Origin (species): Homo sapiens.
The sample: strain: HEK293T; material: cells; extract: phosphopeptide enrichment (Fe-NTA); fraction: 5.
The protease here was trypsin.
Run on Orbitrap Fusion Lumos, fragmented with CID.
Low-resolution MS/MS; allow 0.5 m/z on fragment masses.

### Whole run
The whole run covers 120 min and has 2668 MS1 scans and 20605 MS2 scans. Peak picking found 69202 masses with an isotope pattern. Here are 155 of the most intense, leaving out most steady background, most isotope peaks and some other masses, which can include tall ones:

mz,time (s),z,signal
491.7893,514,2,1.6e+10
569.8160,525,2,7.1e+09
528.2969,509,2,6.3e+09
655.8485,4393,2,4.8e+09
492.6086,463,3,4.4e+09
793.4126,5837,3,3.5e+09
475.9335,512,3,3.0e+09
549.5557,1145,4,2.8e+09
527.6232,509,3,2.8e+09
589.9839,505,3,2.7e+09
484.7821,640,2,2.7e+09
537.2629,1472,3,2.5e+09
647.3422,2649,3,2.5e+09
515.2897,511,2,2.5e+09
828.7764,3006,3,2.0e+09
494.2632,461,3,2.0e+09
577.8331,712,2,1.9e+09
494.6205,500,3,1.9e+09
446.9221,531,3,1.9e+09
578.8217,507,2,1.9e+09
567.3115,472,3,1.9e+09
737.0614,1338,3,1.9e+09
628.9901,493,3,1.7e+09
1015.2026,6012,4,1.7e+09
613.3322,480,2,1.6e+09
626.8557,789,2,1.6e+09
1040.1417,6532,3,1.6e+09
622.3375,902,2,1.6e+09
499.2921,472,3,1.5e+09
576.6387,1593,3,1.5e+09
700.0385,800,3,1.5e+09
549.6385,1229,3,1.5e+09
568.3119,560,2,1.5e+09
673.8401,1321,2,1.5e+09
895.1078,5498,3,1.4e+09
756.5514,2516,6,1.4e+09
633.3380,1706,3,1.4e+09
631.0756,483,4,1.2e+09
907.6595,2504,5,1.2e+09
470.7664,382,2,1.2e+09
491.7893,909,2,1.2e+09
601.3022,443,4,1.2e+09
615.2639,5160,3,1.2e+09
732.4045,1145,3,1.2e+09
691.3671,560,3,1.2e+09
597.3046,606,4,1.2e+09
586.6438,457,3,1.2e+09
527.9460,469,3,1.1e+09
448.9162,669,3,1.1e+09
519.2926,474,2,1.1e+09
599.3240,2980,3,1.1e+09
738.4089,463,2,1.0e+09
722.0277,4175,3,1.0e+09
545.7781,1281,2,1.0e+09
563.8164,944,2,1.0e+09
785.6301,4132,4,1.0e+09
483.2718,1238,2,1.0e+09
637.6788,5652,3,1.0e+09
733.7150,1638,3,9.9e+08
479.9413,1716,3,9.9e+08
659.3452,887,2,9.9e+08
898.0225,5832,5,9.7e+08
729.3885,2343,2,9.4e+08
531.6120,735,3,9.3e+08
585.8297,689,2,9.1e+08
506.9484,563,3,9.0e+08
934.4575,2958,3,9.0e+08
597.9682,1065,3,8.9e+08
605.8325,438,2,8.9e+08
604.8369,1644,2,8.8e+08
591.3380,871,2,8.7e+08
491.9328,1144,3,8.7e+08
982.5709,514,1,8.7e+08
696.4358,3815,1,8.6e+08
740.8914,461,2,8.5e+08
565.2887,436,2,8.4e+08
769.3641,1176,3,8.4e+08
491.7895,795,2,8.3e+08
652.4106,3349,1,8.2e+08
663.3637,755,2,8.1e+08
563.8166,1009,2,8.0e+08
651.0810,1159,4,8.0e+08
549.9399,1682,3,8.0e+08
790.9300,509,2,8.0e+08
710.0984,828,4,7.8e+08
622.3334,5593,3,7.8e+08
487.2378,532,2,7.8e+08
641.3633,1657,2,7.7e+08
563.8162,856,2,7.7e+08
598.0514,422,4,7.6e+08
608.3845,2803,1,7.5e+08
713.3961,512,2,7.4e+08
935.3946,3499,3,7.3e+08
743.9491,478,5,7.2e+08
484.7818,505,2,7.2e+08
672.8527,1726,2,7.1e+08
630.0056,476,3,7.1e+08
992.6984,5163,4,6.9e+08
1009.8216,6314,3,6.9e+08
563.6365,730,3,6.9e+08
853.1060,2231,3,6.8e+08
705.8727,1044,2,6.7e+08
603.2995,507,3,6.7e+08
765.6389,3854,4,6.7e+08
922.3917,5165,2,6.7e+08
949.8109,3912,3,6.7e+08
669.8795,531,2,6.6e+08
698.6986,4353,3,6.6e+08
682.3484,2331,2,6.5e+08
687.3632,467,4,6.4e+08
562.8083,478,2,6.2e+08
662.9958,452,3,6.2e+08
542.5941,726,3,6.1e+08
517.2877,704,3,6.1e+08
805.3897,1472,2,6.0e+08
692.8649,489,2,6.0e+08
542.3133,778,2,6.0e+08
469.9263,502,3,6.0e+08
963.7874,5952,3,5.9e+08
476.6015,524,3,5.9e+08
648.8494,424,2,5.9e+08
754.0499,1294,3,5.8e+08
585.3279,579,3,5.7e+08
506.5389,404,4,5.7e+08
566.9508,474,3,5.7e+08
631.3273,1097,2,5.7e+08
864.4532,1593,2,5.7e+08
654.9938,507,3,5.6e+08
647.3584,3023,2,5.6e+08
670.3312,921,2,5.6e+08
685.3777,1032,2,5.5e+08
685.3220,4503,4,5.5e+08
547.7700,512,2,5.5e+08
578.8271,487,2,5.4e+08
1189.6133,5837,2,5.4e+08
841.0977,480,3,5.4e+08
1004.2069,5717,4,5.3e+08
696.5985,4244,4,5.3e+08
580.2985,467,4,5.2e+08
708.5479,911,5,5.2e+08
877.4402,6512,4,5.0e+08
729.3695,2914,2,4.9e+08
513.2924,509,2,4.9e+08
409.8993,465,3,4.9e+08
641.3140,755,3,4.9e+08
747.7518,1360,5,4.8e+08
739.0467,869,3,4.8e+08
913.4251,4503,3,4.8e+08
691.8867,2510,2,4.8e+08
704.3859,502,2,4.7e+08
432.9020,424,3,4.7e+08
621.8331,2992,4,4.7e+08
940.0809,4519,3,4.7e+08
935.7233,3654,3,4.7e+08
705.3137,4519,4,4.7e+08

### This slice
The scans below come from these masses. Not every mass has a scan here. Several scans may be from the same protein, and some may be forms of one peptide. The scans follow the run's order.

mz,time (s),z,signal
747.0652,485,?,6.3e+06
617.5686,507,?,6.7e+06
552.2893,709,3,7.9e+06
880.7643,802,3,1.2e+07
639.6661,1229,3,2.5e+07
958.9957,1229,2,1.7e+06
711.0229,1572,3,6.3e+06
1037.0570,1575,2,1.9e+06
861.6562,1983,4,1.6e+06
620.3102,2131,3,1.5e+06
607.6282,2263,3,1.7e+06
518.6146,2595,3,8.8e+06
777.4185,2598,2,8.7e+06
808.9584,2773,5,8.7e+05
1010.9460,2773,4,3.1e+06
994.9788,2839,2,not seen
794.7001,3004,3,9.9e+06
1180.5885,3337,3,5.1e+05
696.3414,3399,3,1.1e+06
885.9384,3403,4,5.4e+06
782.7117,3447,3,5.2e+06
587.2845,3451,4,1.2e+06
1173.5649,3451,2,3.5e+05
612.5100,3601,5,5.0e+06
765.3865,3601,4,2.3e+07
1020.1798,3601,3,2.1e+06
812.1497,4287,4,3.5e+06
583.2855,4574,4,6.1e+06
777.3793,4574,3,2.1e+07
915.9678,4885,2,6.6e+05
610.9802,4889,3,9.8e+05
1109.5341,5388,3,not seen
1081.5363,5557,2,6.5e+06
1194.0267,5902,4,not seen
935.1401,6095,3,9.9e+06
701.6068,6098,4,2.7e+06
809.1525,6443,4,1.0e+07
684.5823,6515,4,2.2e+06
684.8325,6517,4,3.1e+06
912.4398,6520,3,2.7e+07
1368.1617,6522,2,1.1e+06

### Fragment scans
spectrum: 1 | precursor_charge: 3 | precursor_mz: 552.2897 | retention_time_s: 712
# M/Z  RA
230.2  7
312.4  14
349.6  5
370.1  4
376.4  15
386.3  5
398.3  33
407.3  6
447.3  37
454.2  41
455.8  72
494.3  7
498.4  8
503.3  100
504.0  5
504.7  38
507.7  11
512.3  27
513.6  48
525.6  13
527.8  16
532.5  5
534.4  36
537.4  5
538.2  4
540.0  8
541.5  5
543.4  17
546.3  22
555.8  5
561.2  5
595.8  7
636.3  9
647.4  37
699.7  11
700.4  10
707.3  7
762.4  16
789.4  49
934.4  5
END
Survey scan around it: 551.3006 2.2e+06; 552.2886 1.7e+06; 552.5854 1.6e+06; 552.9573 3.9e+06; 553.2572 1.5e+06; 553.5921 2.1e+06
Top candidate: [+229.1629]-RPAS[+79.9663]GDDLSAK[+229.1629] (prob. 99%)
Source protein: DCN1-like protein 4 (DCUN1D4, Q92564)
Fragment assignments:
ion	m/z
b7-H3PO4^2	455.8
b7^2	504.7
y4	647.4
y2	447.3
y3	534.4
b6-H3PO4^2	398.3
b8-H3PO4^2	512.3
precursor-H2O^3	546.3
y5	762.4
y1	376.4
b4-H3PO4^2	312.4
b9-H2O^2	595.8
y7	934.4
b9-H3PO4^2	555.8
b8^2	561.2
b3-NH3	537.4
b1	386.3

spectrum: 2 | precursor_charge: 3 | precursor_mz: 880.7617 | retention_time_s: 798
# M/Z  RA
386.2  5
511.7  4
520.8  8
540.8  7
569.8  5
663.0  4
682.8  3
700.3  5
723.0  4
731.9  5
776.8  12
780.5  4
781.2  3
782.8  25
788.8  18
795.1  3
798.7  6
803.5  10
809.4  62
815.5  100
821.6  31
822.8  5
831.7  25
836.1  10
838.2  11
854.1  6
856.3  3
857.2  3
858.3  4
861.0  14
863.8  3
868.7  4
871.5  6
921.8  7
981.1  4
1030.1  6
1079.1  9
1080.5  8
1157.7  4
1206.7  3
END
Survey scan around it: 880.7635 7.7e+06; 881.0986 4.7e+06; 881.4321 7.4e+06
Top candidate: [+229.1629]-SS[+79.9663]PAAK[+229.1629]PGST[+79.9663]PSRPS[+79.9663]SAK[+229.1629] (prob. 25%); or [+229.1629]-SS[+79.9663]PAAK[+229.1629]PGST[+79.9663]PSRPSS[+79.9663]AK[+229.1629] (prob. 25%); or [+229.1629]-SS[+79.9663]PAAK[+229.1629]PGS[+79.9663]TPSRPS[+79.9663]SAK[+229.1629] (prob. 10%); or [+229.1629]-SS[+79.9663]PAAK[+229.1629]PGS[+79.9663]TPSRPSS[+79.9663]AK[+229.1629] (prob. 10%)
The doubt is over which residue is modified.
Source protein: Microtubule-associated protein RP/EB family member 2 (MAPRE2, Q15555), if the peptide is right
Fragment assignments for the leading candidate:
ion	m/z
y16^2	1079.1
b6	1080.5
y16-H3PO4^2	1030.1
y8^2	569.8
y5-H3PO4	700.3
y12-H3PO4^2	731.9
b2-H3PO4	386.2
a8	1206.7
b12-H3PO4^2	795.1

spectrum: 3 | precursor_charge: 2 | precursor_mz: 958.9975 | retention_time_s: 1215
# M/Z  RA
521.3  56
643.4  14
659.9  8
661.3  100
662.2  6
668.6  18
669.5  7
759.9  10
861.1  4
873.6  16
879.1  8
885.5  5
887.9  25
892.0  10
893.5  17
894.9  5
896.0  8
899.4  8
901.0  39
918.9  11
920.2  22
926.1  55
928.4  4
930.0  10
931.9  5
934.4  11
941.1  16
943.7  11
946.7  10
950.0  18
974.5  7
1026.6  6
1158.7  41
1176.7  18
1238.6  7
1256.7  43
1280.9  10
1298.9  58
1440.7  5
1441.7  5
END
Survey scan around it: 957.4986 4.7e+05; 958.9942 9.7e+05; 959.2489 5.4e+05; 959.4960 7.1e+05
Top candidate: [+229.1629]-AHT[+79.9663]PLNTPDPSTK[+229.1629] (prob. 90%)
Source protein: Histone-lysine N-methyltransferase SETD2 (SETD2, Q9BYW2)
Fragment assignments:
ion	m/z
y4	661.3
y10	1298.9
b3-H3PO4	521.3
b9	1256.7
b9-H3PO4	1158.7
precursor-H2O^2	950.0
y6	873.6
b6	943.7
y10-H2O	1280.9
b7-H3PO4	946.7
b9-H2O	1238.6
b7-H2O	1026.6
y4 13C	662.2
b11	1440.7
b11 13C	1441.7

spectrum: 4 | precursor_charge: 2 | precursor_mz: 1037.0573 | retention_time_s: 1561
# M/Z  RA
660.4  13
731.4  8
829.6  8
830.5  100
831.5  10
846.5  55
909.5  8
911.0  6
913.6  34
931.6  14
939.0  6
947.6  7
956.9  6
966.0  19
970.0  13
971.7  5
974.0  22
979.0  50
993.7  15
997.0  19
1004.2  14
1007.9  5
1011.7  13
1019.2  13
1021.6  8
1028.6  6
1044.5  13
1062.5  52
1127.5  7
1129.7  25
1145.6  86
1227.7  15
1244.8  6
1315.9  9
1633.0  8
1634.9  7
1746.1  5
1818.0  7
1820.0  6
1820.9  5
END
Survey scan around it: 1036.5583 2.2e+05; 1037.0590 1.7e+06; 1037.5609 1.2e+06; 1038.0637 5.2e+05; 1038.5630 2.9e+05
Top candidate: [+229.1629]-LSTEADTDT[+79.9663]PK[+229.1629]K[+229.1629] (prob. 99%)
Source protein: Histone-lysine N-methyltransferase SETD2 (SETD2, Q9BYW2)
Fragment assignments:
ion	m/z
y3	830.5
b9-H3PO4	1145.6
b6	846.5
b8	1062.5
y4-H3PO4	913.6
y6-H3PO4	1129.7
y6	1227.7
y4-H2O	993.7
y4	1011.7
b8-H2O	1044.5
b4	660.4
y3 13C	831.5
y8-H3PO4	1315.9
y11-H3PO4	1633.0
b5	731.4
b7	947.6
y7-H3PO4	1244.8

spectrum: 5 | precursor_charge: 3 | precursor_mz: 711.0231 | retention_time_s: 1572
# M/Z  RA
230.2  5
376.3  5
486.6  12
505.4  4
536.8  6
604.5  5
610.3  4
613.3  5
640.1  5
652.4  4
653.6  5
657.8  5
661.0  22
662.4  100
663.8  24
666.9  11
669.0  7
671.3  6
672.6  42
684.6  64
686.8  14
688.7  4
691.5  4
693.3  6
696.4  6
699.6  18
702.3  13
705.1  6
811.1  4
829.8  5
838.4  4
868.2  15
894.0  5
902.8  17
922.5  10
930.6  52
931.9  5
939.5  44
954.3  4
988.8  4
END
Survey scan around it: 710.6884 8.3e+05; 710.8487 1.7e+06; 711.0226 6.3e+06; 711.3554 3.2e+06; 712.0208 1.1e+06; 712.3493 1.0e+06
Top candidate: [+229.1629]-S[+79.9663]GNNETFTPNRVEK[+229.1629] (prob. 85%)
Source protein: Mis18-binding protein 1 (MIS18BP1, Q6P0N0)
Fragment assignments:
ion	m/z
y9^2	661.0
y13^2	868.2
b10^2	686.8
y6^2	486.6
y7^2	536.8
y1	376.3
y3	604.5
b13-H3PO4^2	829.8
y2	505.4
y8^2	610.3

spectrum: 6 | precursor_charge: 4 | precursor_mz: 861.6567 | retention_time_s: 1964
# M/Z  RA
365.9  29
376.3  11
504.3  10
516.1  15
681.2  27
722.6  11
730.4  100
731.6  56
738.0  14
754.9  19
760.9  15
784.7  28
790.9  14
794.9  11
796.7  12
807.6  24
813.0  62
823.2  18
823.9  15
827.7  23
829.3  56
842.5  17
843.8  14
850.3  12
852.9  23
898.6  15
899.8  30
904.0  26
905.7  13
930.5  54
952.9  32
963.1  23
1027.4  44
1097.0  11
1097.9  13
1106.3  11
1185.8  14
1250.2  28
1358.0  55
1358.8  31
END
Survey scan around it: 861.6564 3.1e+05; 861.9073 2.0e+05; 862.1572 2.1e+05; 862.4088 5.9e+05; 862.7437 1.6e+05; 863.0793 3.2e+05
Top candidate: [+229.1629]-WK[+229.1629]QEPS[+79.9663]EDEQEQGTSAESEPEQK[+229.1629] (prob. 65%); or [+229.1629]-WK[+229.1629]QEPSEDEQEQGTS[+79.9663]AESEPEQK[+229.1629] (prob. 10%); or [+229.1629]-WK[+229.1629]QEPSEDEQEQGTSAES[+79.9663]EPEQK[+229.1629] (prob. 10%); or [+229.1629]-WK[+229.1629]QEPSEDEQEQGT[+79.9663]SAESEPEQK[+229.1629] (prob. 5%)
The doubt is over which residue is modified.
Source protein: Chromodomain-helicase-DNA-binding protein 2 (CHD2, O14647)
Fragment assignments for the leading candidate:
ion	m/z
y4	730.4
y4 13C	731.6
b19^2	1358.0
b12^2	1027.4
y4^2	365.9
b11^2	963.1
y5-NH3	842.5
b10^2	898.6
y12^2 or b8-H2O^2	760.9
b4^2	516.1
b14^2	1106.3
y1	376.3
b14-H2O^2	1097.0
y2	504.3

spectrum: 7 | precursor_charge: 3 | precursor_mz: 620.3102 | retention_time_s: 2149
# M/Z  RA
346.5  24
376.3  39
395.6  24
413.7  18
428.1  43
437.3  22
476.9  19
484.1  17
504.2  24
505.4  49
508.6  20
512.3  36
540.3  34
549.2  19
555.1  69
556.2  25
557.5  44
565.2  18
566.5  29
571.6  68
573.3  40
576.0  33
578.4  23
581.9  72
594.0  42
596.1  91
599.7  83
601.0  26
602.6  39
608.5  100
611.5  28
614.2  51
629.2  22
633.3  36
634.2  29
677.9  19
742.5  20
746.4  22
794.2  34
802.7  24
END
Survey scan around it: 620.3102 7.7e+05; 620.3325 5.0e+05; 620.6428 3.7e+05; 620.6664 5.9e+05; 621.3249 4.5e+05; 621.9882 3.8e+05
Top candidate: [+229.1629]-LQHT[+79.9663]YLC[+57.0215]EEK[+229.1629] (prob. 90%); or [+229.1629]-LQHTY[+79.9663]LC[+57.0215]EEK[+229.1629] (prob. 5%)
The doubt is over which residue is modified.
Source protein: Mis18-binding protein 1 (MIS18BP1, Q6P0N0)
Fragment assignments for the leading candidate:
ion	m/z
b3	608.5
y2	505.4
b5-H3PO4^2	428.1
y1	376.3
y4	794.2
b4-H3PO4^2	346.5
b9^2	742.5
b5^2	476.9
b8^2	677.9

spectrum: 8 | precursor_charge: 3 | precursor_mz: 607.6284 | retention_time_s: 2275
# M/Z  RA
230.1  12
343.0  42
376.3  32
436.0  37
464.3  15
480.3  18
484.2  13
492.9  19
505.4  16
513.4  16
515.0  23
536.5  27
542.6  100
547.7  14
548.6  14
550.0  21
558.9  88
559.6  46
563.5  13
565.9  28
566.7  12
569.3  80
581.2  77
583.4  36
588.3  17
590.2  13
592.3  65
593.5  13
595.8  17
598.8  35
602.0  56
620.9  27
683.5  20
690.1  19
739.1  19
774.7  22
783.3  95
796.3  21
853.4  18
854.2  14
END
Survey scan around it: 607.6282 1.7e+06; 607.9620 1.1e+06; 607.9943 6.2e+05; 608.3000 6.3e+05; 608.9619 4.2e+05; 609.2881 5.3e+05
Top candidate: [+229.1629]-DRNS[+79.9663]WGGFSEK[+229.1629] (prob. 98%)
Source protein: Atlastin-1 (ATL1, Q8WXF7)
Fragment assignments:
ion	m/z
y3	592.3
b5-H3PO4^2	436.0
y1	376.3
y5	796.3
b7-H3PO4^2 or y10^3	492.9
y10^2 or y4	739.1
y6	853.4
y2	505.4
b6^2	513.4
b6-H3PO4^2	464.3
b2-NH3	484.2

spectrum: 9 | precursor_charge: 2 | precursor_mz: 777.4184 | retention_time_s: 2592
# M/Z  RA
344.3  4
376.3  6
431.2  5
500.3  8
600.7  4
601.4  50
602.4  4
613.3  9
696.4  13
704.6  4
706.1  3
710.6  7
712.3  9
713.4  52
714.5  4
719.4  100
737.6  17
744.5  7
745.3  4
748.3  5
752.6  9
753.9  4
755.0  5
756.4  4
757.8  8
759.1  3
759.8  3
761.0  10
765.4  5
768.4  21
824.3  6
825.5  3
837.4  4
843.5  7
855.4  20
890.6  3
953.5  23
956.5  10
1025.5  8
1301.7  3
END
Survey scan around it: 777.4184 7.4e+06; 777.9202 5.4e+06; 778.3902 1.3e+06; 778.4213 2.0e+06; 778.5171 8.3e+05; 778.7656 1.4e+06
Top candidate: [+229.1629]-NSS[+79.9663]LLEPQK[+229.1629] (prob. 95%)
Source protein: Mis18-binding protein 1 (MIS18BP1, Q6P0N0)
Fragment assignments:
ion	m/z
y4-NH3	713.4
y3	601.4
b6	953.5
precursor-H2O^2	768.4
b6-H3PO4	855.4
y6	956.5
b4-H3PO4	613.3
y4-H2O	712.3
b3-H3PO4	500.3
y7-H3PO4	1025.5
y5	843.5
y1	376.3
b5	824.3
b2	431.2
y3 13C	602.4
b1	344.3
y4-NH3 13C	714.5

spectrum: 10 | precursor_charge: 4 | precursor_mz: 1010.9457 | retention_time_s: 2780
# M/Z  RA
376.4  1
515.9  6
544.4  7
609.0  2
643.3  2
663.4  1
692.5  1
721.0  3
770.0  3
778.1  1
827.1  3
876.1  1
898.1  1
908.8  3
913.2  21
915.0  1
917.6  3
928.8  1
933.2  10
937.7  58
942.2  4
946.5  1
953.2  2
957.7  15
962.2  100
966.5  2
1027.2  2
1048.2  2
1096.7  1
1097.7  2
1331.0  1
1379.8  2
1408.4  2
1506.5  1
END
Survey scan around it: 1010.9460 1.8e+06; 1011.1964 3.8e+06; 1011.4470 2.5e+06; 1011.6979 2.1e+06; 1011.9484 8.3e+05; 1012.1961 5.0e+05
Top candidate: [+229.1629]-WK[+229.1629]QEPS[+79.9663]EDEQEQGT[+79.9663]S[+79.9663]AES[+79.9663]EPEQK[+229.1629]K[+229.1629] (prob. 85%)
Source protein: Chromodomain-helicase-DNA-binding protein 2 (CHD2, O14647)
Fragment assignments:
ion	m/z
y11-H2O^2	957.7
y5^2	544.4
b4^2	515.9
b8-H3PO4^2	721.0
y10-H3PO4^2	827.1
y11-H3PO4^2	917.6
b8^2	770.0
y6^2	609.0

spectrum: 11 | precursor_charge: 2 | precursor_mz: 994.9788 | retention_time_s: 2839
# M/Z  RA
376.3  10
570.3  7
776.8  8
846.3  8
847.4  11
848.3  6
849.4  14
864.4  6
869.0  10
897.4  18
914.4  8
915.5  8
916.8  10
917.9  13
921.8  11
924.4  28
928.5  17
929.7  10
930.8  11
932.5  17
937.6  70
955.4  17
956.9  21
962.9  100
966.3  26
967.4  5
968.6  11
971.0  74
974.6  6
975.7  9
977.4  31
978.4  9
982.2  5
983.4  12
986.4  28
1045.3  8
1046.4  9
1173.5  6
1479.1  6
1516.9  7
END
Top candidate: [+229.1629]-S[+79.9663]MGTLENTFEGHK[+229.1629] (prob. 45%); or [+229.1629]-SMGTLENT[+79.9663]FEGHK[+229.1629] (prob. 25%); or [+229.1629]-SMGT[+79.9663]LENTFEGHK[+229.1629] (prob. 20%)
The doubt is over which residue is modified.
Source protein: Mis18-binding protein 1 (MIS18BP1, Q6P0N0)
Fragment assignments for the leading candidate:
ion	m/z
b6	928.5
y1	376.3
y5	846.3
y3	570.3
y8-NH3	1173.5

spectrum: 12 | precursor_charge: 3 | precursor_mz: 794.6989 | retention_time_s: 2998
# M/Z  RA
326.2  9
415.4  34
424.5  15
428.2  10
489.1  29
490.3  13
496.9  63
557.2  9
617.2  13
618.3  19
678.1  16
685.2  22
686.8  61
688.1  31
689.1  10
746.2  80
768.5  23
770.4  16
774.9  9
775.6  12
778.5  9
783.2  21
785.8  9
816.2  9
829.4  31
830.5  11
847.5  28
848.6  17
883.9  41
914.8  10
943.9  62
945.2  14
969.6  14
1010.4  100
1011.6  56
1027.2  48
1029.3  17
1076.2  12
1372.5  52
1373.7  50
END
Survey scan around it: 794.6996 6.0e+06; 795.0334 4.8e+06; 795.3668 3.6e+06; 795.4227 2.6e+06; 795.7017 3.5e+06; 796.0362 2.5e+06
Top candidate: [+229.1629]-FIQQTYPSGGEEQAQYC[+47.9847]R (prob. 85%)
Source protein: Programmed cell death 6-interacting protein (PDCD6IP, Q8WUM4)
Fragment assignments:
ion	m/z
b6	1010.4
y12^2	686.8
b6 13C	1011.6
y12	1372.5
y12 13C	1373.7
b14^2	883.9
y5	688.1
b5-H2O	829.4
y3	489.1
b5	847.5
y13^2	768.5
b3	618.3
b5 13C	848.6
b16^2	1029.3
y7	945.2
y4	617.2
b5-H2O 13C	830.5
y5 13C	689.1
y6	816.2
b12-H2O^2	774.9
y9-H2O^2	557.2
y2	326.2

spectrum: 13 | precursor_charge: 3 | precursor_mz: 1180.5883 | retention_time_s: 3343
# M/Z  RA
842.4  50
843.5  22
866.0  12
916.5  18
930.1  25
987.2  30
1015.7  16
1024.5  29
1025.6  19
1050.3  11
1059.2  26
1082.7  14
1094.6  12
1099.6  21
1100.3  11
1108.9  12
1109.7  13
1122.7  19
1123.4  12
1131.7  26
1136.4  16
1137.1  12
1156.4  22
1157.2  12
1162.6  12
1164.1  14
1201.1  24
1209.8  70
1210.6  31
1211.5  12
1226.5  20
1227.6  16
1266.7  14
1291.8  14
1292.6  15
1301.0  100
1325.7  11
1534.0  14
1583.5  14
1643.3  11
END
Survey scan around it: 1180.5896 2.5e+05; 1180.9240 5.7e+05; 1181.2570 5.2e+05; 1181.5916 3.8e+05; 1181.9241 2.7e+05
Top candidate: [+229.1629]-ARPSQFPEQSSSAQQNGSVSDIS[+79.9663]PVQAAK[+229.1629] (prob. 90%)
Source protein: Kinesin-like protein KIF2A (KIF2A, O00139)
Fragment assignments:
ion	m/z
b23-H3PO4^2	1301.0
b21^2	1209.8
y6	842.4
b16^2	987.2
y8-H3PO4	1024.5
b18^2	1059.2
b15^2	930.1
y6 13C	843.5
b19-H2O^2	1099.6
y10-H3PO4	1226.5
y8-H3PO4 13C	1025.6
y8	1122.7
b6	916.5
b17^2	1015.7
y10-H3PO4 13C	1227.6
b19^2	1108.9
b14^2	866.0
y11-H3PO4	1325.7

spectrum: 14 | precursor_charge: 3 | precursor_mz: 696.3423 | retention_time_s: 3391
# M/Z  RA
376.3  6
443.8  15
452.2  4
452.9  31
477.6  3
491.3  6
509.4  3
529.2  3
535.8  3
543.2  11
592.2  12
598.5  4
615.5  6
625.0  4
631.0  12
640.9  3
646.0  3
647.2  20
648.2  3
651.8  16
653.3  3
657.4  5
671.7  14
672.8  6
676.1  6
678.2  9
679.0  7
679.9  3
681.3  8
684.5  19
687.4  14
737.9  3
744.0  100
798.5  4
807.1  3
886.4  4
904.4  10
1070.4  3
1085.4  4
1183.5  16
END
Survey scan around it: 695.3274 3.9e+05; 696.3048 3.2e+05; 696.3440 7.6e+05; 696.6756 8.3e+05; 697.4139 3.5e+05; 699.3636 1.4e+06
Top candidate: [+229.1629]-LTSS[+79.9663]C[+57.0215]PDLPSQTDK[+229.1629] (prob. 40%); or [+229.1629]-LTS[+79.9663]SC[+57.0215]PDLPSQTDK[+229.1629] (prob. 40%); or [+229.1629]-LT[+79.9663]SSC[+57.0215]PDLPSQTDK[+229.1629] (prob. 20%)
The doubt is over which residue is modified.
Source protein: Syntaxin-17 (STX17, P56962)
Fragment assignments for the leading candidate:
ion	m/z
y6^2	452.9
b10^2	684.5
b8	1183.5
y3 or b8^2	592.2
b8-H3PO4^2	543.2
y6	904.4
y9^2	615.5
y1	376.3
y2	491.3
b7	1070.4
b9^2	640.9
y7^2	509.4
b7^2	535.8

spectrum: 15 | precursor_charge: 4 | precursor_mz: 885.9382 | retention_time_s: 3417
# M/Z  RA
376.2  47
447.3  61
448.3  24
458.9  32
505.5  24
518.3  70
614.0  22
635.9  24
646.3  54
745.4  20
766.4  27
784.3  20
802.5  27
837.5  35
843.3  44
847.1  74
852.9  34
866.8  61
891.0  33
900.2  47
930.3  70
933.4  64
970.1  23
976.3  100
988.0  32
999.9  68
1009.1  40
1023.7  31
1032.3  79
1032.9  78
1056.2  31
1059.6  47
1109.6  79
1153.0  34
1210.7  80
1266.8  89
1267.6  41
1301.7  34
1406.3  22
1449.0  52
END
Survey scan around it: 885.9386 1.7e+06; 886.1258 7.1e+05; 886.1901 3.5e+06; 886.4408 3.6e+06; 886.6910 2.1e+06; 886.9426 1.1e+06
Top candidate: [+229.1629]-ARPSQFPEQSSSAQQN[+0.9840]GSVSDIS[+79.9663]PVQAAK[+229.1629] (prob. 60%); or [+229.1629]-ARPSQFPEQSSSAQ[+0.9840]QNGSVSDIS[+79.9663]PVQAAK[+229.1629] (prob. 15%); or [+229.1629]-ARPSQFPEQSSSAQQ[+0.9840]NGSVSDIS[+79.9663]PVQAAK[+229.1629] (prob. 5%)
Source protein: Kinesin-like protein KIF2A (KIF2A, O00139)
Fragment assignments for the leading candidate:
ion	m/z
b22^2	1266.8
y3	518.3
b15^2	930.3
y2	447.3
y4	646.3
y1	376.2
b18^2	1059.6
b20^2	1153.0
b6^2	458.9
b12^2	766.4
y2 13C	448.3
y7^2	505.5
b9^2	635.9
y16^2	970.1
y10-H3PO4^2	614.0
y5	745.4
y13^2	784.3

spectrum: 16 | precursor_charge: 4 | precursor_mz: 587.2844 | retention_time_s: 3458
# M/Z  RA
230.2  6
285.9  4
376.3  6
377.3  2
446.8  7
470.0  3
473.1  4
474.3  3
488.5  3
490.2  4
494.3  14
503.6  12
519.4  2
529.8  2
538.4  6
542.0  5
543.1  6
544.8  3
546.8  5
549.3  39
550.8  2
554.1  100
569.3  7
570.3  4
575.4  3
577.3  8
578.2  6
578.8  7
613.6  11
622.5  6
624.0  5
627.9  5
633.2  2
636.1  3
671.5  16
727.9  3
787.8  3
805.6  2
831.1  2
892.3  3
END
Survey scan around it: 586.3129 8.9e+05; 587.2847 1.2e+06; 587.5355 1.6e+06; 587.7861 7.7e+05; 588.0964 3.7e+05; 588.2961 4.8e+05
Top candidate: [+229.1629]-M[+15.9949]EIGDTLSTAEESS[+79.9663]PPK[+229.1629] (prob. 85%); or [+229.1629]-M[+15.9949]EIGDTLSTAEES[+79.9663]SPPK[+229.1629] (prob. 10%)
The doubt is over which residue is modified.
Source protein: Histone-lysine N-methyltransferase SETD2 (SETD2, Q9BYW2)
Fragment assignments for the leading candidate:
ion	m/z
y10^2	671.5
b7-H2O^2	494.3
b7^2	503.6
y8^2	577.3
y9-H3PO4^2	578.8
y1	376.3
y10-H3PO4^2	622.5
b8^2	546.8
y9^2	627.9
b6	892.3
y11^2	727.9

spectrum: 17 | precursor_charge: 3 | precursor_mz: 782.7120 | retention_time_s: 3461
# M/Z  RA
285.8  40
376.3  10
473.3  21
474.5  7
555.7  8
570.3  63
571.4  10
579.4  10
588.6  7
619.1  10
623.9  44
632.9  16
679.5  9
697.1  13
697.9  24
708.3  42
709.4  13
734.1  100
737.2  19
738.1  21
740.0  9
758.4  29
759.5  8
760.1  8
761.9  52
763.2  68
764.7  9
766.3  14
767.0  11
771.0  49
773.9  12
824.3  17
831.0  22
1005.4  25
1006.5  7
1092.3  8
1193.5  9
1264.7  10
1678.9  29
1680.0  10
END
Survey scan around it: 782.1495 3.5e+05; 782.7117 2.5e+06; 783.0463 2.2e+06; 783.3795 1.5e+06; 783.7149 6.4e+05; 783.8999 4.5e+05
Top candidate: [+229.1629]-M[+15.9949]EIGDTLSTAEESS[+79.9663]PPK[+229.1629] (prob. 95%)
Source protein: Histone-lysine N-methyltransferase SETD2 (SETD2, Q9BYW2)
Fragment assignments:
ion	m/z
y3	570.3
b12^2	761.9
b10-H2O^2	623.9
y3^2	285.8
b7	1005.4
y2	473.3
y4	737.2
y5	824.3
b10^2	632.9
b11^2	697.1
y1	376.3
y3 13C	571.4
b10	1264.7
b9	1193.5
b8	1092.3
b7 13C	1006.5

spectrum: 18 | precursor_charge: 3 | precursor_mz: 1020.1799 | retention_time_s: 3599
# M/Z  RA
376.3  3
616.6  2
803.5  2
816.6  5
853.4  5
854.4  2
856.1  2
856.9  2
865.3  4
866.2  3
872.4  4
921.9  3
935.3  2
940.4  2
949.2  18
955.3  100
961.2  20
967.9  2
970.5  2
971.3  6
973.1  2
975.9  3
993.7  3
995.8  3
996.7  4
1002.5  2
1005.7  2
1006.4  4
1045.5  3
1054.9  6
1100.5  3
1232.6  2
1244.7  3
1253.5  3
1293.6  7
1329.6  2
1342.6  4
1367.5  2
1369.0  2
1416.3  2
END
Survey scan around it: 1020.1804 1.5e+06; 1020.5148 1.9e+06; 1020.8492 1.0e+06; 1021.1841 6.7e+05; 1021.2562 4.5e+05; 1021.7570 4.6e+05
Top candidate: [+229.1629]-K[+229.1629]SES[+79.9663]PFRETEPLVS[+79.9663]PHQDK[+229.1629] (prob. 90%); or [+229.1629]-K[+229.1629]S[+79.9663]ESPFRETEPLVS[+79.9663]PHQDK[+229.1629] (prob. 5%)
The doubt is over which residue is modified.
Source protein: Histone-lysine N-methyltransferase SETD2 (SETD2, Q9BYW2)
Fragment assignments for the leading candidate:
ion	m/z
b12-H2O^2	961.2
b18-H3PO4^2	1293.6
b13-H3PO4^2	971.3
b14-H3PO4^2	1054.9
b10-H3PO4^2	816.6
y5	853.4
b4-H3PO4	872.4
y1	376.3
b12-H3PO4^2	921.9
y8	1232.6
y6-H2O	1002.5
y5 13C	854.4
y9	1329.6
b3	803.5
b4	970.5

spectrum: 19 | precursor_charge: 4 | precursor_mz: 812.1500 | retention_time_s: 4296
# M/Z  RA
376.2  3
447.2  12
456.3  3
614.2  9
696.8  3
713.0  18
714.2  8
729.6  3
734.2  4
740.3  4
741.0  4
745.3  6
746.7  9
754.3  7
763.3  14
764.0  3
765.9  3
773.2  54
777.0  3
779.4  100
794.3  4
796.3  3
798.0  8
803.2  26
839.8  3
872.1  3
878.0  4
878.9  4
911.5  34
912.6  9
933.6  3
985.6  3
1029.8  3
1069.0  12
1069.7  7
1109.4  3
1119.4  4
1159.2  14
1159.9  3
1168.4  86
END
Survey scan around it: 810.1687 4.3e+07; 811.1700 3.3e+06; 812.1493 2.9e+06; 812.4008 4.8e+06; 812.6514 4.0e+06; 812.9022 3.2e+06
Top candidate: [+229.1629]-EPSAPSIPTPAYQSSPAGGHAPTPPT[+79.9663]PAPR (prob. 30%); or [+229.1629]-EPSAPSIPTPAYQSS[+79.9663]PAGGHAPTPPTPAPR (prob. 30%); or [+229.1629]-EPSAPSIPTPAYQSSPAGGHAPT[+79.9663]PPTPAPR (prob. 25%)
The doubt is over which residue is modified.
Source protein: Programmed cell death 6-interacting protein (PDCD6IP, Q8WUM4)
Fragment assignments for the leading candidate:
ion	m/z
y23^3	779.4
y23^2	1168.4
y23-H2O^3	773.2
b7	911.5
y21^3	713.0
y23-H2O^2	1159.2
y21^2	1069.0
b4	614.2
b7 13C	912.6
b9	1109.4

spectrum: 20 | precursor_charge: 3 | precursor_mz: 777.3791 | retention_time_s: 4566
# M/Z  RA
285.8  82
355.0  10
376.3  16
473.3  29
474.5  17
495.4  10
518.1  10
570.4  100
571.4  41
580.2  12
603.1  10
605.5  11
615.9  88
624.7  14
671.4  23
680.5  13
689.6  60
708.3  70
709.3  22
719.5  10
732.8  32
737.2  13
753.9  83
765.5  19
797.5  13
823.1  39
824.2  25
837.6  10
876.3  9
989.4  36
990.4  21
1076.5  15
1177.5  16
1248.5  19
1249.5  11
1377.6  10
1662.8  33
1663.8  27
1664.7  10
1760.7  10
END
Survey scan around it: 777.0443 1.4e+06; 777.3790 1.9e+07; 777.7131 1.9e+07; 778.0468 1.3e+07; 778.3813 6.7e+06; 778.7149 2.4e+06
Relative to scan 16, this peptide measures about 15.99 Da lighter. Recurring here: scan 16's y1 and y10^2. Moved by the same mass, divided by the ion's charge: that scan's b6 to 876.3, b7^2 to 495.4.
Top candidate: [+229.1629]-MEIGDTLSTAEESS[+79.9663]PPK[+229.1629] (prob. 98%)
Source protein: Histone-lysine N-methyltransferase SETD2 (SETD2, Q9BYW2)
Fragment assignments:
ion	m/z
y3	570.4
b10-H2O^2	615.9
b12^2	753.9
y3^2	285.8
b11^2	689.6
y3 13C	571.4
b7	989.4
b14-H3PO4	1662.8
y2	473.3
b14-H3PO4 13C	1663.8
y10^2	671.4
b7 13C	990.4
b10	1248.5
y1	376.3
b9	1177.5
b8	1076.5
b10^2	624.7
b11-H2O^2	680.5
b13^2	797.5
y4	737.2
b9-H2O^2	580.2
b10 13C	1249.5
b3	603.1
b11	1377.6
b14	1760.7
b7^2	495.4
b6	876.3

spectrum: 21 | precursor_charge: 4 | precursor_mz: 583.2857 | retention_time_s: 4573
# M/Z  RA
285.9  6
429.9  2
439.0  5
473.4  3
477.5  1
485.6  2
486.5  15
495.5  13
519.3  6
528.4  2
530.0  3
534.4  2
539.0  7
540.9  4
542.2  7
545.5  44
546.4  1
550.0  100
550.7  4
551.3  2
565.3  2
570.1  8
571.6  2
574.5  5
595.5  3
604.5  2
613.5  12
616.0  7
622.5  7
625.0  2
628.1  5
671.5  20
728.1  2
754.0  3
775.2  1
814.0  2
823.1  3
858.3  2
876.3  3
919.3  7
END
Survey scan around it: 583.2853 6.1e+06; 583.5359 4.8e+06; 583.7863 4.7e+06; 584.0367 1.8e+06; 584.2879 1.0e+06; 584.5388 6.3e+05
Same neutral mass as scan 20, at another charge and at about the same time. Shared peaks include that scan's b6, b7^2, b12^2, y2, y3 and y10^2.
Top candidate: [+229.1629]-MEIGDTLSTAEESS[+79.9663]PPK[+229.1629] (prob. 80%); or [+229.1629]-MEIGDTLSTAEES[+79.9663]SPPK[+229.1629] (prob. 15%)
The doubt is over which residue is modified.
Source protein: Histone-lysine N-methyltransferase SETD2 (SETD2, Q9BYW2)
Fragment assignments for the leading candidate:
ion	m/z
y10^2	671.5
b7^2	495.5
y3	570.1
b6	876.3
b12^2	754.0
y2	473.4
y11^2	728.1
y8-H3PO4^2	528.4

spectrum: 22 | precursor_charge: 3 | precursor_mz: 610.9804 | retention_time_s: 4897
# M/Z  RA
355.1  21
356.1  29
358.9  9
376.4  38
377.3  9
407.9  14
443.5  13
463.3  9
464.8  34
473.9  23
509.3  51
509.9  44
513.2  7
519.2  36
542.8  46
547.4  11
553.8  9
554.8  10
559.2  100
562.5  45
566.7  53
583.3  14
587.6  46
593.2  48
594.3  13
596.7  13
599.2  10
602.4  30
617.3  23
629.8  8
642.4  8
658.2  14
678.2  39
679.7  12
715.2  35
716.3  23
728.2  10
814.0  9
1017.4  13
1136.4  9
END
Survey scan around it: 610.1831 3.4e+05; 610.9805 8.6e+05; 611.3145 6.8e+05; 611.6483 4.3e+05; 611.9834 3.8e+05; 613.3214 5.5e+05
Top candidate: [+229.1629]-EFPITEAVGS[+79.9663]DK[+229.1629] (prob. 99%)
Source protein: Mis18-binding protein 1 (MIS18BP1, Q6P0N0)
Fragment assignments:
ion	m/z
b8^2	559.2
b7^2	509.3
b9^2	587.6
y1	376.4
y4	715.2
b6-H2O^2	464.8
b6^2	473.9
y4-H3PO4	617.3
y5^2	407.9
y3	658.2
b7	1017.4
y6^2	443.5
b11-H3PO4^2	679.7
y1 13C	377.3

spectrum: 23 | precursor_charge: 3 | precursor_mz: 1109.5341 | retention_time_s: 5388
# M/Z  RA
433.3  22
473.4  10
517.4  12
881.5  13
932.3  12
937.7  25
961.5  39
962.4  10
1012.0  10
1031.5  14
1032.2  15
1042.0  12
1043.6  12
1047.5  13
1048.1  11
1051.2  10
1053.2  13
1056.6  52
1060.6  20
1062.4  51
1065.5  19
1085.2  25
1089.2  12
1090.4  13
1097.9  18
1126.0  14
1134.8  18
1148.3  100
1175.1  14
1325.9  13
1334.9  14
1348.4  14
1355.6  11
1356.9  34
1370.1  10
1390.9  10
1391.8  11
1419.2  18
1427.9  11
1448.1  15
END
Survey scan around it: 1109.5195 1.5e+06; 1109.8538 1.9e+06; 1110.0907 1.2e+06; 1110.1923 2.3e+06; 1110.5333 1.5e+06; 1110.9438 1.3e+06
Top candidate: [+229.1629]-FPDDQVNNTIQNGGGDDLS[+79.9663]NQELIGK[+229.1629] (prob. 55%); or [+229.1629]-FPDDQVNNT[+79.9663]IQNGGGDDLSNQELIGK[+229.1629] (prob. 5%)
The doubt is over which residue is modified.
Source protein: Mis18-binding protein 1 (MIS18BP1, Q6P0N0), if the peptide is right
Fragment assignments for the leading candidate:
ion	m/z
b18-H2O^2	1056.6
y2	433.3
b18^2	1065.5
b24^2	1448.1
b22^2	1334.9
b10-H2O	1355.6
y23^2	1370.1

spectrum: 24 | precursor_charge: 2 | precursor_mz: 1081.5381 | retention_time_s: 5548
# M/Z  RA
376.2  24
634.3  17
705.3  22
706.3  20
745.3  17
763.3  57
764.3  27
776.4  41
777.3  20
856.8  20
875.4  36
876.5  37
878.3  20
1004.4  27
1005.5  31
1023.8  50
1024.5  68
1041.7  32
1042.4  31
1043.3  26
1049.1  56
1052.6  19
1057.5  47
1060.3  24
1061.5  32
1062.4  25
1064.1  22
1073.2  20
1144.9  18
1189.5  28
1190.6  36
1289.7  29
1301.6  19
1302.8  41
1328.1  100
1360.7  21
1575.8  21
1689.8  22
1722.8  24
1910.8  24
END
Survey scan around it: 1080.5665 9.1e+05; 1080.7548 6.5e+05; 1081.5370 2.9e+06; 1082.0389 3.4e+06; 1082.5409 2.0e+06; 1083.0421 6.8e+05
Top candidate: [+229.1629]-LFTNAVES[+79.9663]LDEEEK[+229.1629] (prob. 99%)
Source protein: Mis18-binding protein 1 (MIS18BP1, Q6P0N0)
Fragment assignments:
ion	m/z
y4	763.3
b5	776.4
b6	875.4
y8-H3PO4	1189.5
y4 13C	764.3
b7	1004.4
y7-H3PO4	1060.3
y1	376.2
b4	705.3
b5 13C	777.3
precursor-NH3^2	1073.2
y5	878.3
b10-H3PO4	1301.6
y3	634.3
y4-H2O	745.3

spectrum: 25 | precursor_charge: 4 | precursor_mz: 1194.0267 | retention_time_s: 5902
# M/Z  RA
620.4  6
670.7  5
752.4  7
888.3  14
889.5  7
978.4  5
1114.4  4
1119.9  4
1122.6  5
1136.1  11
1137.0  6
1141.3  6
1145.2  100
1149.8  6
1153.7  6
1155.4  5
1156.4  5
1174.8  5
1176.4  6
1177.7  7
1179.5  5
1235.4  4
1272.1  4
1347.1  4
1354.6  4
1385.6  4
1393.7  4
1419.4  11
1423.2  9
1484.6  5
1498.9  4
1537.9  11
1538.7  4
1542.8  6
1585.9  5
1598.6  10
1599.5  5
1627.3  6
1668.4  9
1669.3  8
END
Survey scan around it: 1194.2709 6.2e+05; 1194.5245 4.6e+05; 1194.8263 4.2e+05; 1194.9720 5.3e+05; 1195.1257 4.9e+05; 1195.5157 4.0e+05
Top candidate: [+229.1629]-QTQWDPPTWES[+79.9663]PGDDASLEHEAEMDLGTPTYDENPM[+15.9949]K[+229.1629] with an M+1 precursor (prob. 25%); or [+229.1629]-QTQWDPPTWESPGDDASLEHEAEMDLGT[+79.9663]PTYDENPM[+15.9949]K[+229.1629] with an M+1 precursor (prob. 20%); or [+229.1629]-QTQWDPPTWESPGDDAS[+79.9663]LEHEAEMDLGTPTYDENPM[+15.9949]K[+229.1629] with an M+1 precursor (prob. 10%)
The doubt is over which residue is modified.
Source protein: Histone-lysine N-methyltransferase SETD2 (SETD2, Q9BYW2), if the peptide is right
Fragment assignments for the leading candidate:
ion	m/z
b5	888.3
y23^2	1419.4
b28-H3PO4^2	1668.4
y3	620.4
b19-H3PO4^2	1176.4
y7	1141.3
y6	978.4

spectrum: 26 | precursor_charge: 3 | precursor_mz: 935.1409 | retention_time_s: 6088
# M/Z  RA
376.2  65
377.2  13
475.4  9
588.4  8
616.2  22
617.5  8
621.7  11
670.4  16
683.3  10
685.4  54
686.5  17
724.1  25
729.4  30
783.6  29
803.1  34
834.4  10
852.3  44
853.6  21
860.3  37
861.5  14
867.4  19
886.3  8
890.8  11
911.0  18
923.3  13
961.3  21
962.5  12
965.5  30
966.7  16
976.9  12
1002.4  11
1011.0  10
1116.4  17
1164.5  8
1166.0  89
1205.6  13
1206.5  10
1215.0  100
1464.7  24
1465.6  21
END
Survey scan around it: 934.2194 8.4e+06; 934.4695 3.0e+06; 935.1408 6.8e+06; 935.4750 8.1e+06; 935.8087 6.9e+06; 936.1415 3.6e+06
Top candidate: [+229.1629]-TDAVLMTSDDSVTGSELS[+79.9663]PLVK[+229.1629] (prob. 99%)
Source protein: Histone-lysine N-methyltransferase SETD2 (SETD2, Q9BYW2)
Fragment assignments:
ion	m/z
b21^2	1215.0
b21-H3PO4^2	1166.0
y1	376.2
y4	685.4
y5	852.3
b6	860.3
b14-H2O^2	803.1
b5	729.4
y6	965.5
b13^2	783.6
b12	1464.7
b4	616.2
b7	961.3
b12 13C	1465.6
y6-H3PO4	867.4
b16-H2O^2	911.0
b20-H3PO4^2	1116.4
y4 13C	686.5
y10^2	670.4
b6 13C	861.5
y1 13C	377.2
b21-H2O^2	1205.6
b17^2	976.9
b7 13C	962.5
y5-H2O	834.4
b11^2	683.3
b18-H3PO4^2	1011.0
y2	475.4
y3	588.4
y8-NH3	1164.5

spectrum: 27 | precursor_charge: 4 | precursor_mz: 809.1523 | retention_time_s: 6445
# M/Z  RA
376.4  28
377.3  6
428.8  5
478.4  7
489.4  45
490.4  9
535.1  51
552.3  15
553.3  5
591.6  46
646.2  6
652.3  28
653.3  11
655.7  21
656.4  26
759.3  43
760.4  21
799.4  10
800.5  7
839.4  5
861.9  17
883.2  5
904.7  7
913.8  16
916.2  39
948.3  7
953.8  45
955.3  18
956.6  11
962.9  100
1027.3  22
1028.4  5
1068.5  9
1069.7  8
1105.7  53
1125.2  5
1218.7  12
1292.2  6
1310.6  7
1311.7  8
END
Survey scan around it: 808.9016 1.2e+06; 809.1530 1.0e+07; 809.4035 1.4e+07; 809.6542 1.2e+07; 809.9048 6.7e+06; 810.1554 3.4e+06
Top candidate: [+229.1629]-NTSNIPVILEPETEES[+79.9663]ENEFYIK[+229.1629] (prob. 70%); or [+229.1629]-NTSNIPVILEPET[+79.9663]EESENEFYIK[+229.1629] (prob. 25%)
The doubt is over which residue is modified.
Source protein: Mis18-binding protein 1 (MIS18BP1, Q6P0N0)
Fragment assignments for the leading candidate:
ion	m/z
y13^2	962.9
b9^2	591.6
y2	489.4
b5	759.3
y3	652.3
y1	376.4
y14^2	1027.3
b5 13C	760.4
b7	955.3
y12^2	913.8
y3 13C	653.3
y4	799.4
b8	1068.5
y2 13C	490.4
b7^2	478.4
b10	1310.6
b4	646.2
y1 13C	377.3
b6-NH3	839.4
b6^2	428.8

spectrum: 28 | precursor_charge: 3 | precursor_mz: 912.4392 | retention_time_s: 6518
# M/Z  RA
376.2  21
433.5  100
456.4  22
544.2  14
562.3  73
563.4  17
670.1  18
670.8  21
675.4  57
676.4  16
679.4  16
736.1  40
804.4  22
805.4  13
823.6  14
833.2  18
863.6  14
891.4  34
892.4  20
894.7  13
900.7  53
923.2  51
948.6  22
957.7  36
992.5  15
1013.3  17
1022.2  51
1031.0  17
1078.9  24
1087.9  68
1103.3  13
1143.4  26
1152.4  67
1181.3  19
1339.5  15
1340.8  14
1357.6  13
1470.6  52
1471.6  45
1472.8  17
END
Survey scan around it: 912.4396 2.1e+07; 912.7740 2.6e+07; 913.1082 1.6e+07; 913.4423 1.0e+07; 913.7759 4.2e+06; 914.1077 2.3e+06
Top candidate: [+229.1629]-IISENS[+79.9663]MDSAISDATSELEGK[+229.1629] (prob. 45%); or [+229.1629]-IIS[+79.9663]ENSMDSAISDATSELEGK[+229.1629] (prob. 40%); or [+229.1629]-IISENSMDS[+79.9663]AISDATSELEGK[+229.1629] (prob. 15%)
The doubt is over which residue is modified.
Source protein: Histone-lysine N-methyltransferase SETD2 (SETD2, Q9BYW2)
Fragment assignments for the leading candidate:
ion	m/z
y2	433.5
y3	562.3
b18^2 or y18-H2O^2	1087.9
b19^2	1152.4
y4	675.4
b11	1470.6
b17-H2O^2	1022.2
b15^2	923.2
b11 13C	1471.6
b11^2	736.1
b16-H2O^2	957.7
y6	891.4
b18-H2O^2 or b18-NH3^2	1078.9
b2	456.4
y5	804.4
y1	376.2
y6 13C	892.4
y3 13C	563.4
b17^2	1031.0
b10^2	679.4
y4 13C	676.4
y7	992.5
b10-H2O	1339.5
b14-H3PO4^2	823.6
b14-H2O^2	863.6
y3-H2O	544.2
b10	1357.6
b19-H3PO4^2	1103.3
y5 13C	805.4

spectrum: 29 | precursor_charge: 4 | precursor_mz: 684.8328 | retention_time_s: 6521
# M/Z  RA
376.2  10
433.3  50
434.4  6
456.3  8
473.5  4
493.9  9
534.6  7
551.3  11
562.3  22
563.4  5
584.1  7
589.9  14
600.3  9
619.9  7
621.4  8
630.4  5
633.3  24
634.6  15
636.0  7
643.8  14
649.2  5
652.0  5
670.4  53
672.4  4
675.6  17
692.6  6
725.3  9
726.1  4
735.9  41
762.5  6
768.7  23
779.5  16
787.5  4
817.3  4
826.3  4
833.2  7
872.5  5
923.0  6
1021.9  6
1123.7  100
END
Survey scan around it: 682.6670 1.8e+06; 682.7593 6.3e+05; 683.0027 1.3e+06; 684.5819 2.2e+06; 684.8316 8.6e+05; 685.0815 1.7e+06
Top candidate: [+229.1629]-IISENS[+79.9663]MDSAISDATSELEGK[+229.1629] with an M+1 precursor (prob. 85%); or [+229.1629]-IIS[+79.9663]ENSMDSAISDATSELEGK[+229.1629] with an M+1 precursor (prob. 15%)
The doubt is over which residue is modified.
Source protein: Histone-lysine N-methyltransferase SETD2 (SETD2, Q9BYW2)
Fragment assignments for the leading candidate:
ion	m/z
b10-H2O^2	670.4
y2	433.3
b11^2	735.9
y10^2	633.3
y3	562.3
y4	675.6
b12^2	779.5
y9^2	589.9
b9^2	643.8
b8-H3PO4^2	551.3
y1	376.2
b8^2	600.3
b7-H3PO4^2	493.9
y12^2	725.3
b2	456.3
y2 13C	434.4
b15^2	923.0
b17-H2O^2	1021.9
y3 13C	563.4
b14^2	872.5
b10-H3PO4^2	630.4
y14^2	826.3
y5-NH3	787.5
b4	672.4

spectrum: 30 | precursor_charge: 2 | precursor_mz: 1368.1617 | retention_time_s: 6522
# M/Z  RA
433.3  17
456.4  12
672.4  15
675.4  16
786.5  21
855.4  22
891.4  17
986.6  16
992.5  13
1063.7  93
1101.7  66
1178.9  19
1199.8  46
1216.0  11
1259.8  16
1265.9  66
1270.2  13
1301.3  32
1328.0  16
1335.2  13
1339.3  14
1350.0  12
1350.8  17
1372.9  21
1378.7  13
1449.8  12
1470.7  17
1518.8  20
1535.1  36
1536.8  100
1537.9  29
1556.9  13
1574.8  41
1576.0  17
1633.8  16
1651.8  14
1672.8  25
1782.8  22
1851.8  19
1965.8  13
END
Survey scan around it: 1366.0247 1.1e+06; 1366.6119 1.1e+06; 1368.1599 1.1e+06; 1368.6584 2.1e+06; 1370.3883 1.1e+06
Top candidate: [+229.1629]-IISENS[+79.9663]MDSAISDATSELEGK[+229.1629] (prob. 95%)
Source protein: Histone-lysine N-methyltransferase SETD2 (SETD2, Q9BYW2)
Fragment assignments:
ion	m/z
y13	1536.8
y8	1063.7
b8-H3PO4	1101.7
y10	1265.9
b13-H3PO4	1574.8
y13 13C	1537.9
b13	1672.8
y15	1782.8
b6-H3PO4	855.4
b5	786.5
y13-H2O	1518.8
y16-H3PO4	1851.8
b11	1470.7
y6	891.4
b13-H3PO4 13C	1576.0
y2	433.3
b7-H3PO4	986.6
y4	675.4
y14-H2O	1633.8
b4	672.4
y14	1651.8
y11	1378.7
y7	992.5
y12	1449.8
b2	456.4

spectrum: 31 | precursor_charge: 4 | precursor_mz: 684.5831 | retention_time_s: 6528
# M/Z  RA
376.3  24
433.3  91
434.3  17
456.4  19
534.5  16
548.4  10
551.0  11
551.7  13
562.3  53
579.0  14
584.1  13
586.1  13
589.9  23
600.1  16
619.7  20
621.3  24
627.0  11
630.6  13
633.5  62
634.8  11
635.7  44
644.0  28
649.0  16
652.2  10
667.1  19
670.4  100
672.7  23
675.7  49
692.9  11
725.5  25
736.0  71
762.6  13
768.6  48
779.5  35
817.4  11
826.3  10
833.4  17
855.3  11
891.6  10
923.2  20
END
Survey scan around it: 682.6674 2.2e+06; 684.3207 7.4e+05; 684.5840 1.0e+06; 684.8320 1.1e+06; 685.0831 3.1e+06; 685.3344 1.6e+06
Same neutral mass as scan 30, at another charge and at about the same time. Recurring here: that scan's b2, y2, y4 and y6.
Top candidate: [+229.1629]-IISENS[+79.9663]MDSAISDATSELEGK[+229.1629] (prob. 60%); or [+229.1629]-IIS[+79.9663]ENSMDSAISDATSELEGK[+229.1629] (prob. 25%); or [+229.1629]-IISENSMDS[+79.9663]AISDATSELEGK[+229.1629] (prob. 10%)
The doubt is over which residue is modified.
Source protein: Histone-lysine N-methyltransferase SETD2 (SETD2, Q9BYW2)
Fragment assignments for the leading candidate:
ion	m/z
b10-H2O^2	670.4
y2	433.3
b11^2	736.0
y10^2	633.5
y3	562.3
y4	675.7
b12^2	779.5
y12^2	725.5
y1	376.3
b15^2	923.2
b2	456.4
y2 13C	434.3
b10-H3PO4^2	630.6
y6	891.6
y14^2	826.3

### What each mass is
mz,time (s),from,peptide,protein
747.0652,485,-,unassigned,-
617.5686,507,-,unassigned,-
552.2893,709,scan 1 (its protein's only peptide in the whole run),[+229.1629]-RPAS[+79.9663]GDDLSAK[+229.1629],DCUN1D4 (rests on one peptide)
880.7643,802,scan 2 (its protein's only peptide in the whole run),[+229.1629]-SS[+79.9663]PAAK[+229.1629]PGST[+79.9663]PSRPS[+79.9663]SAK[+229.1629] (only a guess),"MAPRE2, if the peptide is right (rests on one peptide)"
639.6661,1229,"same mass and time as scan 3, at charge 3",[+229.1629]-AHT[+79.9663]PLNTPDPSTK[+229.1629],SETD2
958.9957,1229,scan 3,[+229.1629]-AHT[+79.9663]PLNTPDPSTK[+229.1629],SETD2
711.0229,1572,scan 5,[+229.1629]-S[+79.9663]GNNETFTPNRVEK[+229.1629],MIS18BP1
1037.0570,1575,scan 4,[+229.1629]-LSTEADTDT[+79.9663]PK[+229.1629]K[+229.1629],SETD2
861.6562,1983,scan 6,[+229.1629]-WK[+229.1629]QEPS[+79.9663]EDEQEQGTSAESEPEQK[+229.1629] (site uncertain),CHD2
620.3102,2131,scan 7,[+229.1629]-LQHT[+79.9663]YLC[+57.0215]EEK[+229.1629] (site uncertain),MIS18BP1
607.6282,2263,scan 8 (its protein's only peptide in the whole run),[+229.1629]-DRNS[+79.9663]WGGFSEK[+229.1629],ATL1 (rests on one peptide)
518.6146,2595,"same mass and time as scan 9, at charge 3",[+229.1629]-NSS[+79.9663]LLEPQK[+229.1629],MIS18BP1
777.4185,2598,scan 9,[+229.1629]-NSS[+79.9663]LLEPQK[+229.1629],MIS18BP1
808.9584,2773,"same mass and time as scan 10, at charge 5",[+229.1629]-WK[+229.1629]QEPS[+79.9663]EDEQEQGT[+79.9663]S[+79.9663]AES[+79.9663]EPEQK[+229.1629]K[+229.1629],CHD2
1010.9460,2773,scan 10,[+229.1629]-WK[+229.1629]QEPS[+79.9663]EDEQEQGT[+79.9663]S[+79.9663]AES[+79.9663]EPEQK[+229.1629]K[+229.1629],CHD2
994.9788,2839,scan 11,[+229.1629]-S[+79.9663]MGTLENTFEGHK[+229.1629] (site uncertain),MIS18BP1
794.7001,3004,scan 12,[+229.1629]-FIQQTYPSGGEEQAQYC[+47.9847]R,PDCD6IP
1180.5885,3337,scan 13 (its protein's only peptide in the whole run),[+229.1629]-ARPSQFPEQSSSAQQNGSVSDIS[+79.9663]PVQAAK[+229.1629],KIF2A (rests on one peptide)
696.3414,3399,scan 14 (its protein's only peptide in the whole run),[+229.1629]-LTSS[+79.9663]C[+57.0215]PDLPSQTDK[+229.1629] (site uncertain),STX17 (rests on one peptide)
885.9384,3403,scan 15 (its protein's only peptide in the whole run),[+229.1629]-ARPSQFPEQSSSAQQN[+0.9840]GSVSDIS[+79.9663]PVQAAK[+229.1629] (uncertain),KIF2A (rests on one peptide)
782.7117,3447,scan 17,[+229.1629]-M[+15.9949]EIGDTLSTAEESS[+79.9663]PPK[+229.1629],SETD2
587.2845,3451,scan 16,[+229.1629]-M[+15.9949]EIGDTLSTAEESS[+79.9663]PPK[+229.1629] (site uncertain),SETD2
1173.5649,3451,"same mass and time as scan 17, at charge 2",[+229.1629]-M[+15.9949]EIGDTLSTAEESS[+79.9663]PPK[+229.1629],SETD2
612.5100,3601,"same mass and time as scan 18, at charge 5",[+229.1629]-K[+229.1629]SES[+79.9663]PFRETEPLVS[+79.9663]PHQDK[+229.1629] (site uncertain),SETD2
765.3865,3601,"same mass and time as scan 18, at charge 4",[+229.1629]-K[+229.1629]SES[+79.9663]PFRETEPLVS[+79.9663]PHQDK[+229.1629] (site uncertain),SETD2
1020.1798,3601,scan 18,[+229.1629]-K[+229.1629]SES[+79.9663]PFRETEPLVS[+79.9663]PHQDK[+229.1629] (site uncertain),SETD2
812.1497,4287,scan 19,[+229.1629]-EPSAPSIPTPAYQSSPAGGHAPTPPT[+79.9663]PAPR (site uncertain),PDCD6IP
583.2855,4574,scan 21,[+229.1629]-MEIGDTLSTAEESS[+79.9663]PPK[+229.1629] (site uncertain),SETD2
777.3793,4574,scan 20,[+229.1629]-MEIGDTLSTAEESS[+79.9663]PPK[+229.1629],SETD2
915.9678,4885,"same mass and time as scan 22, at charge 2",[+229.1629]-EFPITEAVGS[+79.9663]DK[+229.1629],MIS18BP1
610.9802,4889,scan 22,[+229.1629]-EFPITEAVGS[+79.9663]DK[+229.1629],MIS18BP1
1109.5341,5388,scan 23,[+229.1629]-FPDDQVNNTIQNGGGDDLS[+79.9663]NQELIGK[+229.1629] (uncertain),"MIS18BP1, if the peptide is right"
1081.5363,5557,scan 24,[+229.1629]-LFTNAVES[+79.9663]LDEEEK[+229.1629],MIS18BP1
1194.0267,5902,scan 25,[+229.1629]-QTQWDPPTWES[+79.9663]PGDDASLEHEAEMDLGTPTYDENPM[+15.9949]K[+229.1629] with an M+1 precursor (only a guess),"SETD2, if the peptide is right"
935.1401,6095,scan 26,[+229.1629]-TDAVLMTSDDSVTGSELS[+79.9663]PLVK[+229.1629],SETD2
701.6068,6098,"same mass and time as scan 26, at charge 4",[+229.1629]-TDAVLMTSDDSVTGSELS[+79.9663]PLVK[+229.1629],SETD2
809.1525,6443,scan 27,[+229.1629]-NTSNIPVILEPETEES[+79.9663]ENEFYIK[+229.1629] (site uncertain),MIS18BP1
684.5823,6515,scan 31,[+229.1629]-IISENS[+79.9663]MDSAISDATSELEGK[+229.1629] (site uncertain),SETD2
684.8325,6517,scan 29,[+229.1629]-IISENS[+79.9663]MDSAISDATSELEGK[+229.1629] with an M+1 precursor (site uncertain),SETD2
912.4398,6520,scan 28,[+229.1629]-IISENS[+79.9663]MDSAISDATSELEGK[+229.1629] (site uncertain),SETD2
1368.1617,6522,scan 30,[+229.1629]-IISENS[+79.9663]MDSAISDATSELEGK[+229.1629],SETD2

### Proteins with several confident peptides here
- Scans 3, 4, 16, 17, 18, 20, 21, 26, 28, 29, 30 and 31: 6 peptides of Histone-lysine N-methyltransferase SETD2 (SETD2, Q9BYW2). These scans cover residues 118-134, 691-712, 741-759, 1851-1875 and 1883-1903 of its 2564 residues. Scan 25 may belong here too.
- Scans 5, 7, 9, 11, 22, 24 and 27: 7 peptides of Mis18-binding protein 1 (MIS18BP1, Q6P0N0). These scans cover residues 133-155, 158-167, 695-707, 809-831, 851-862 and 1109-1122 of its 1132 residues. Scan 23 may belong here too.
- Scans 6 and 10: 2 peptides of Chromodomain-helicase-DNA-binding protein 2 (CHD2, O14647). These scans cover residues 151-174 of its 1828 residues.
- Scans 12 and 19: 2 peptides of Programmed cell death 6-interacting protein (PDCD6IP, Q8WUM4). These scans cover residues 24-41 and 716-745 of its 868 residues.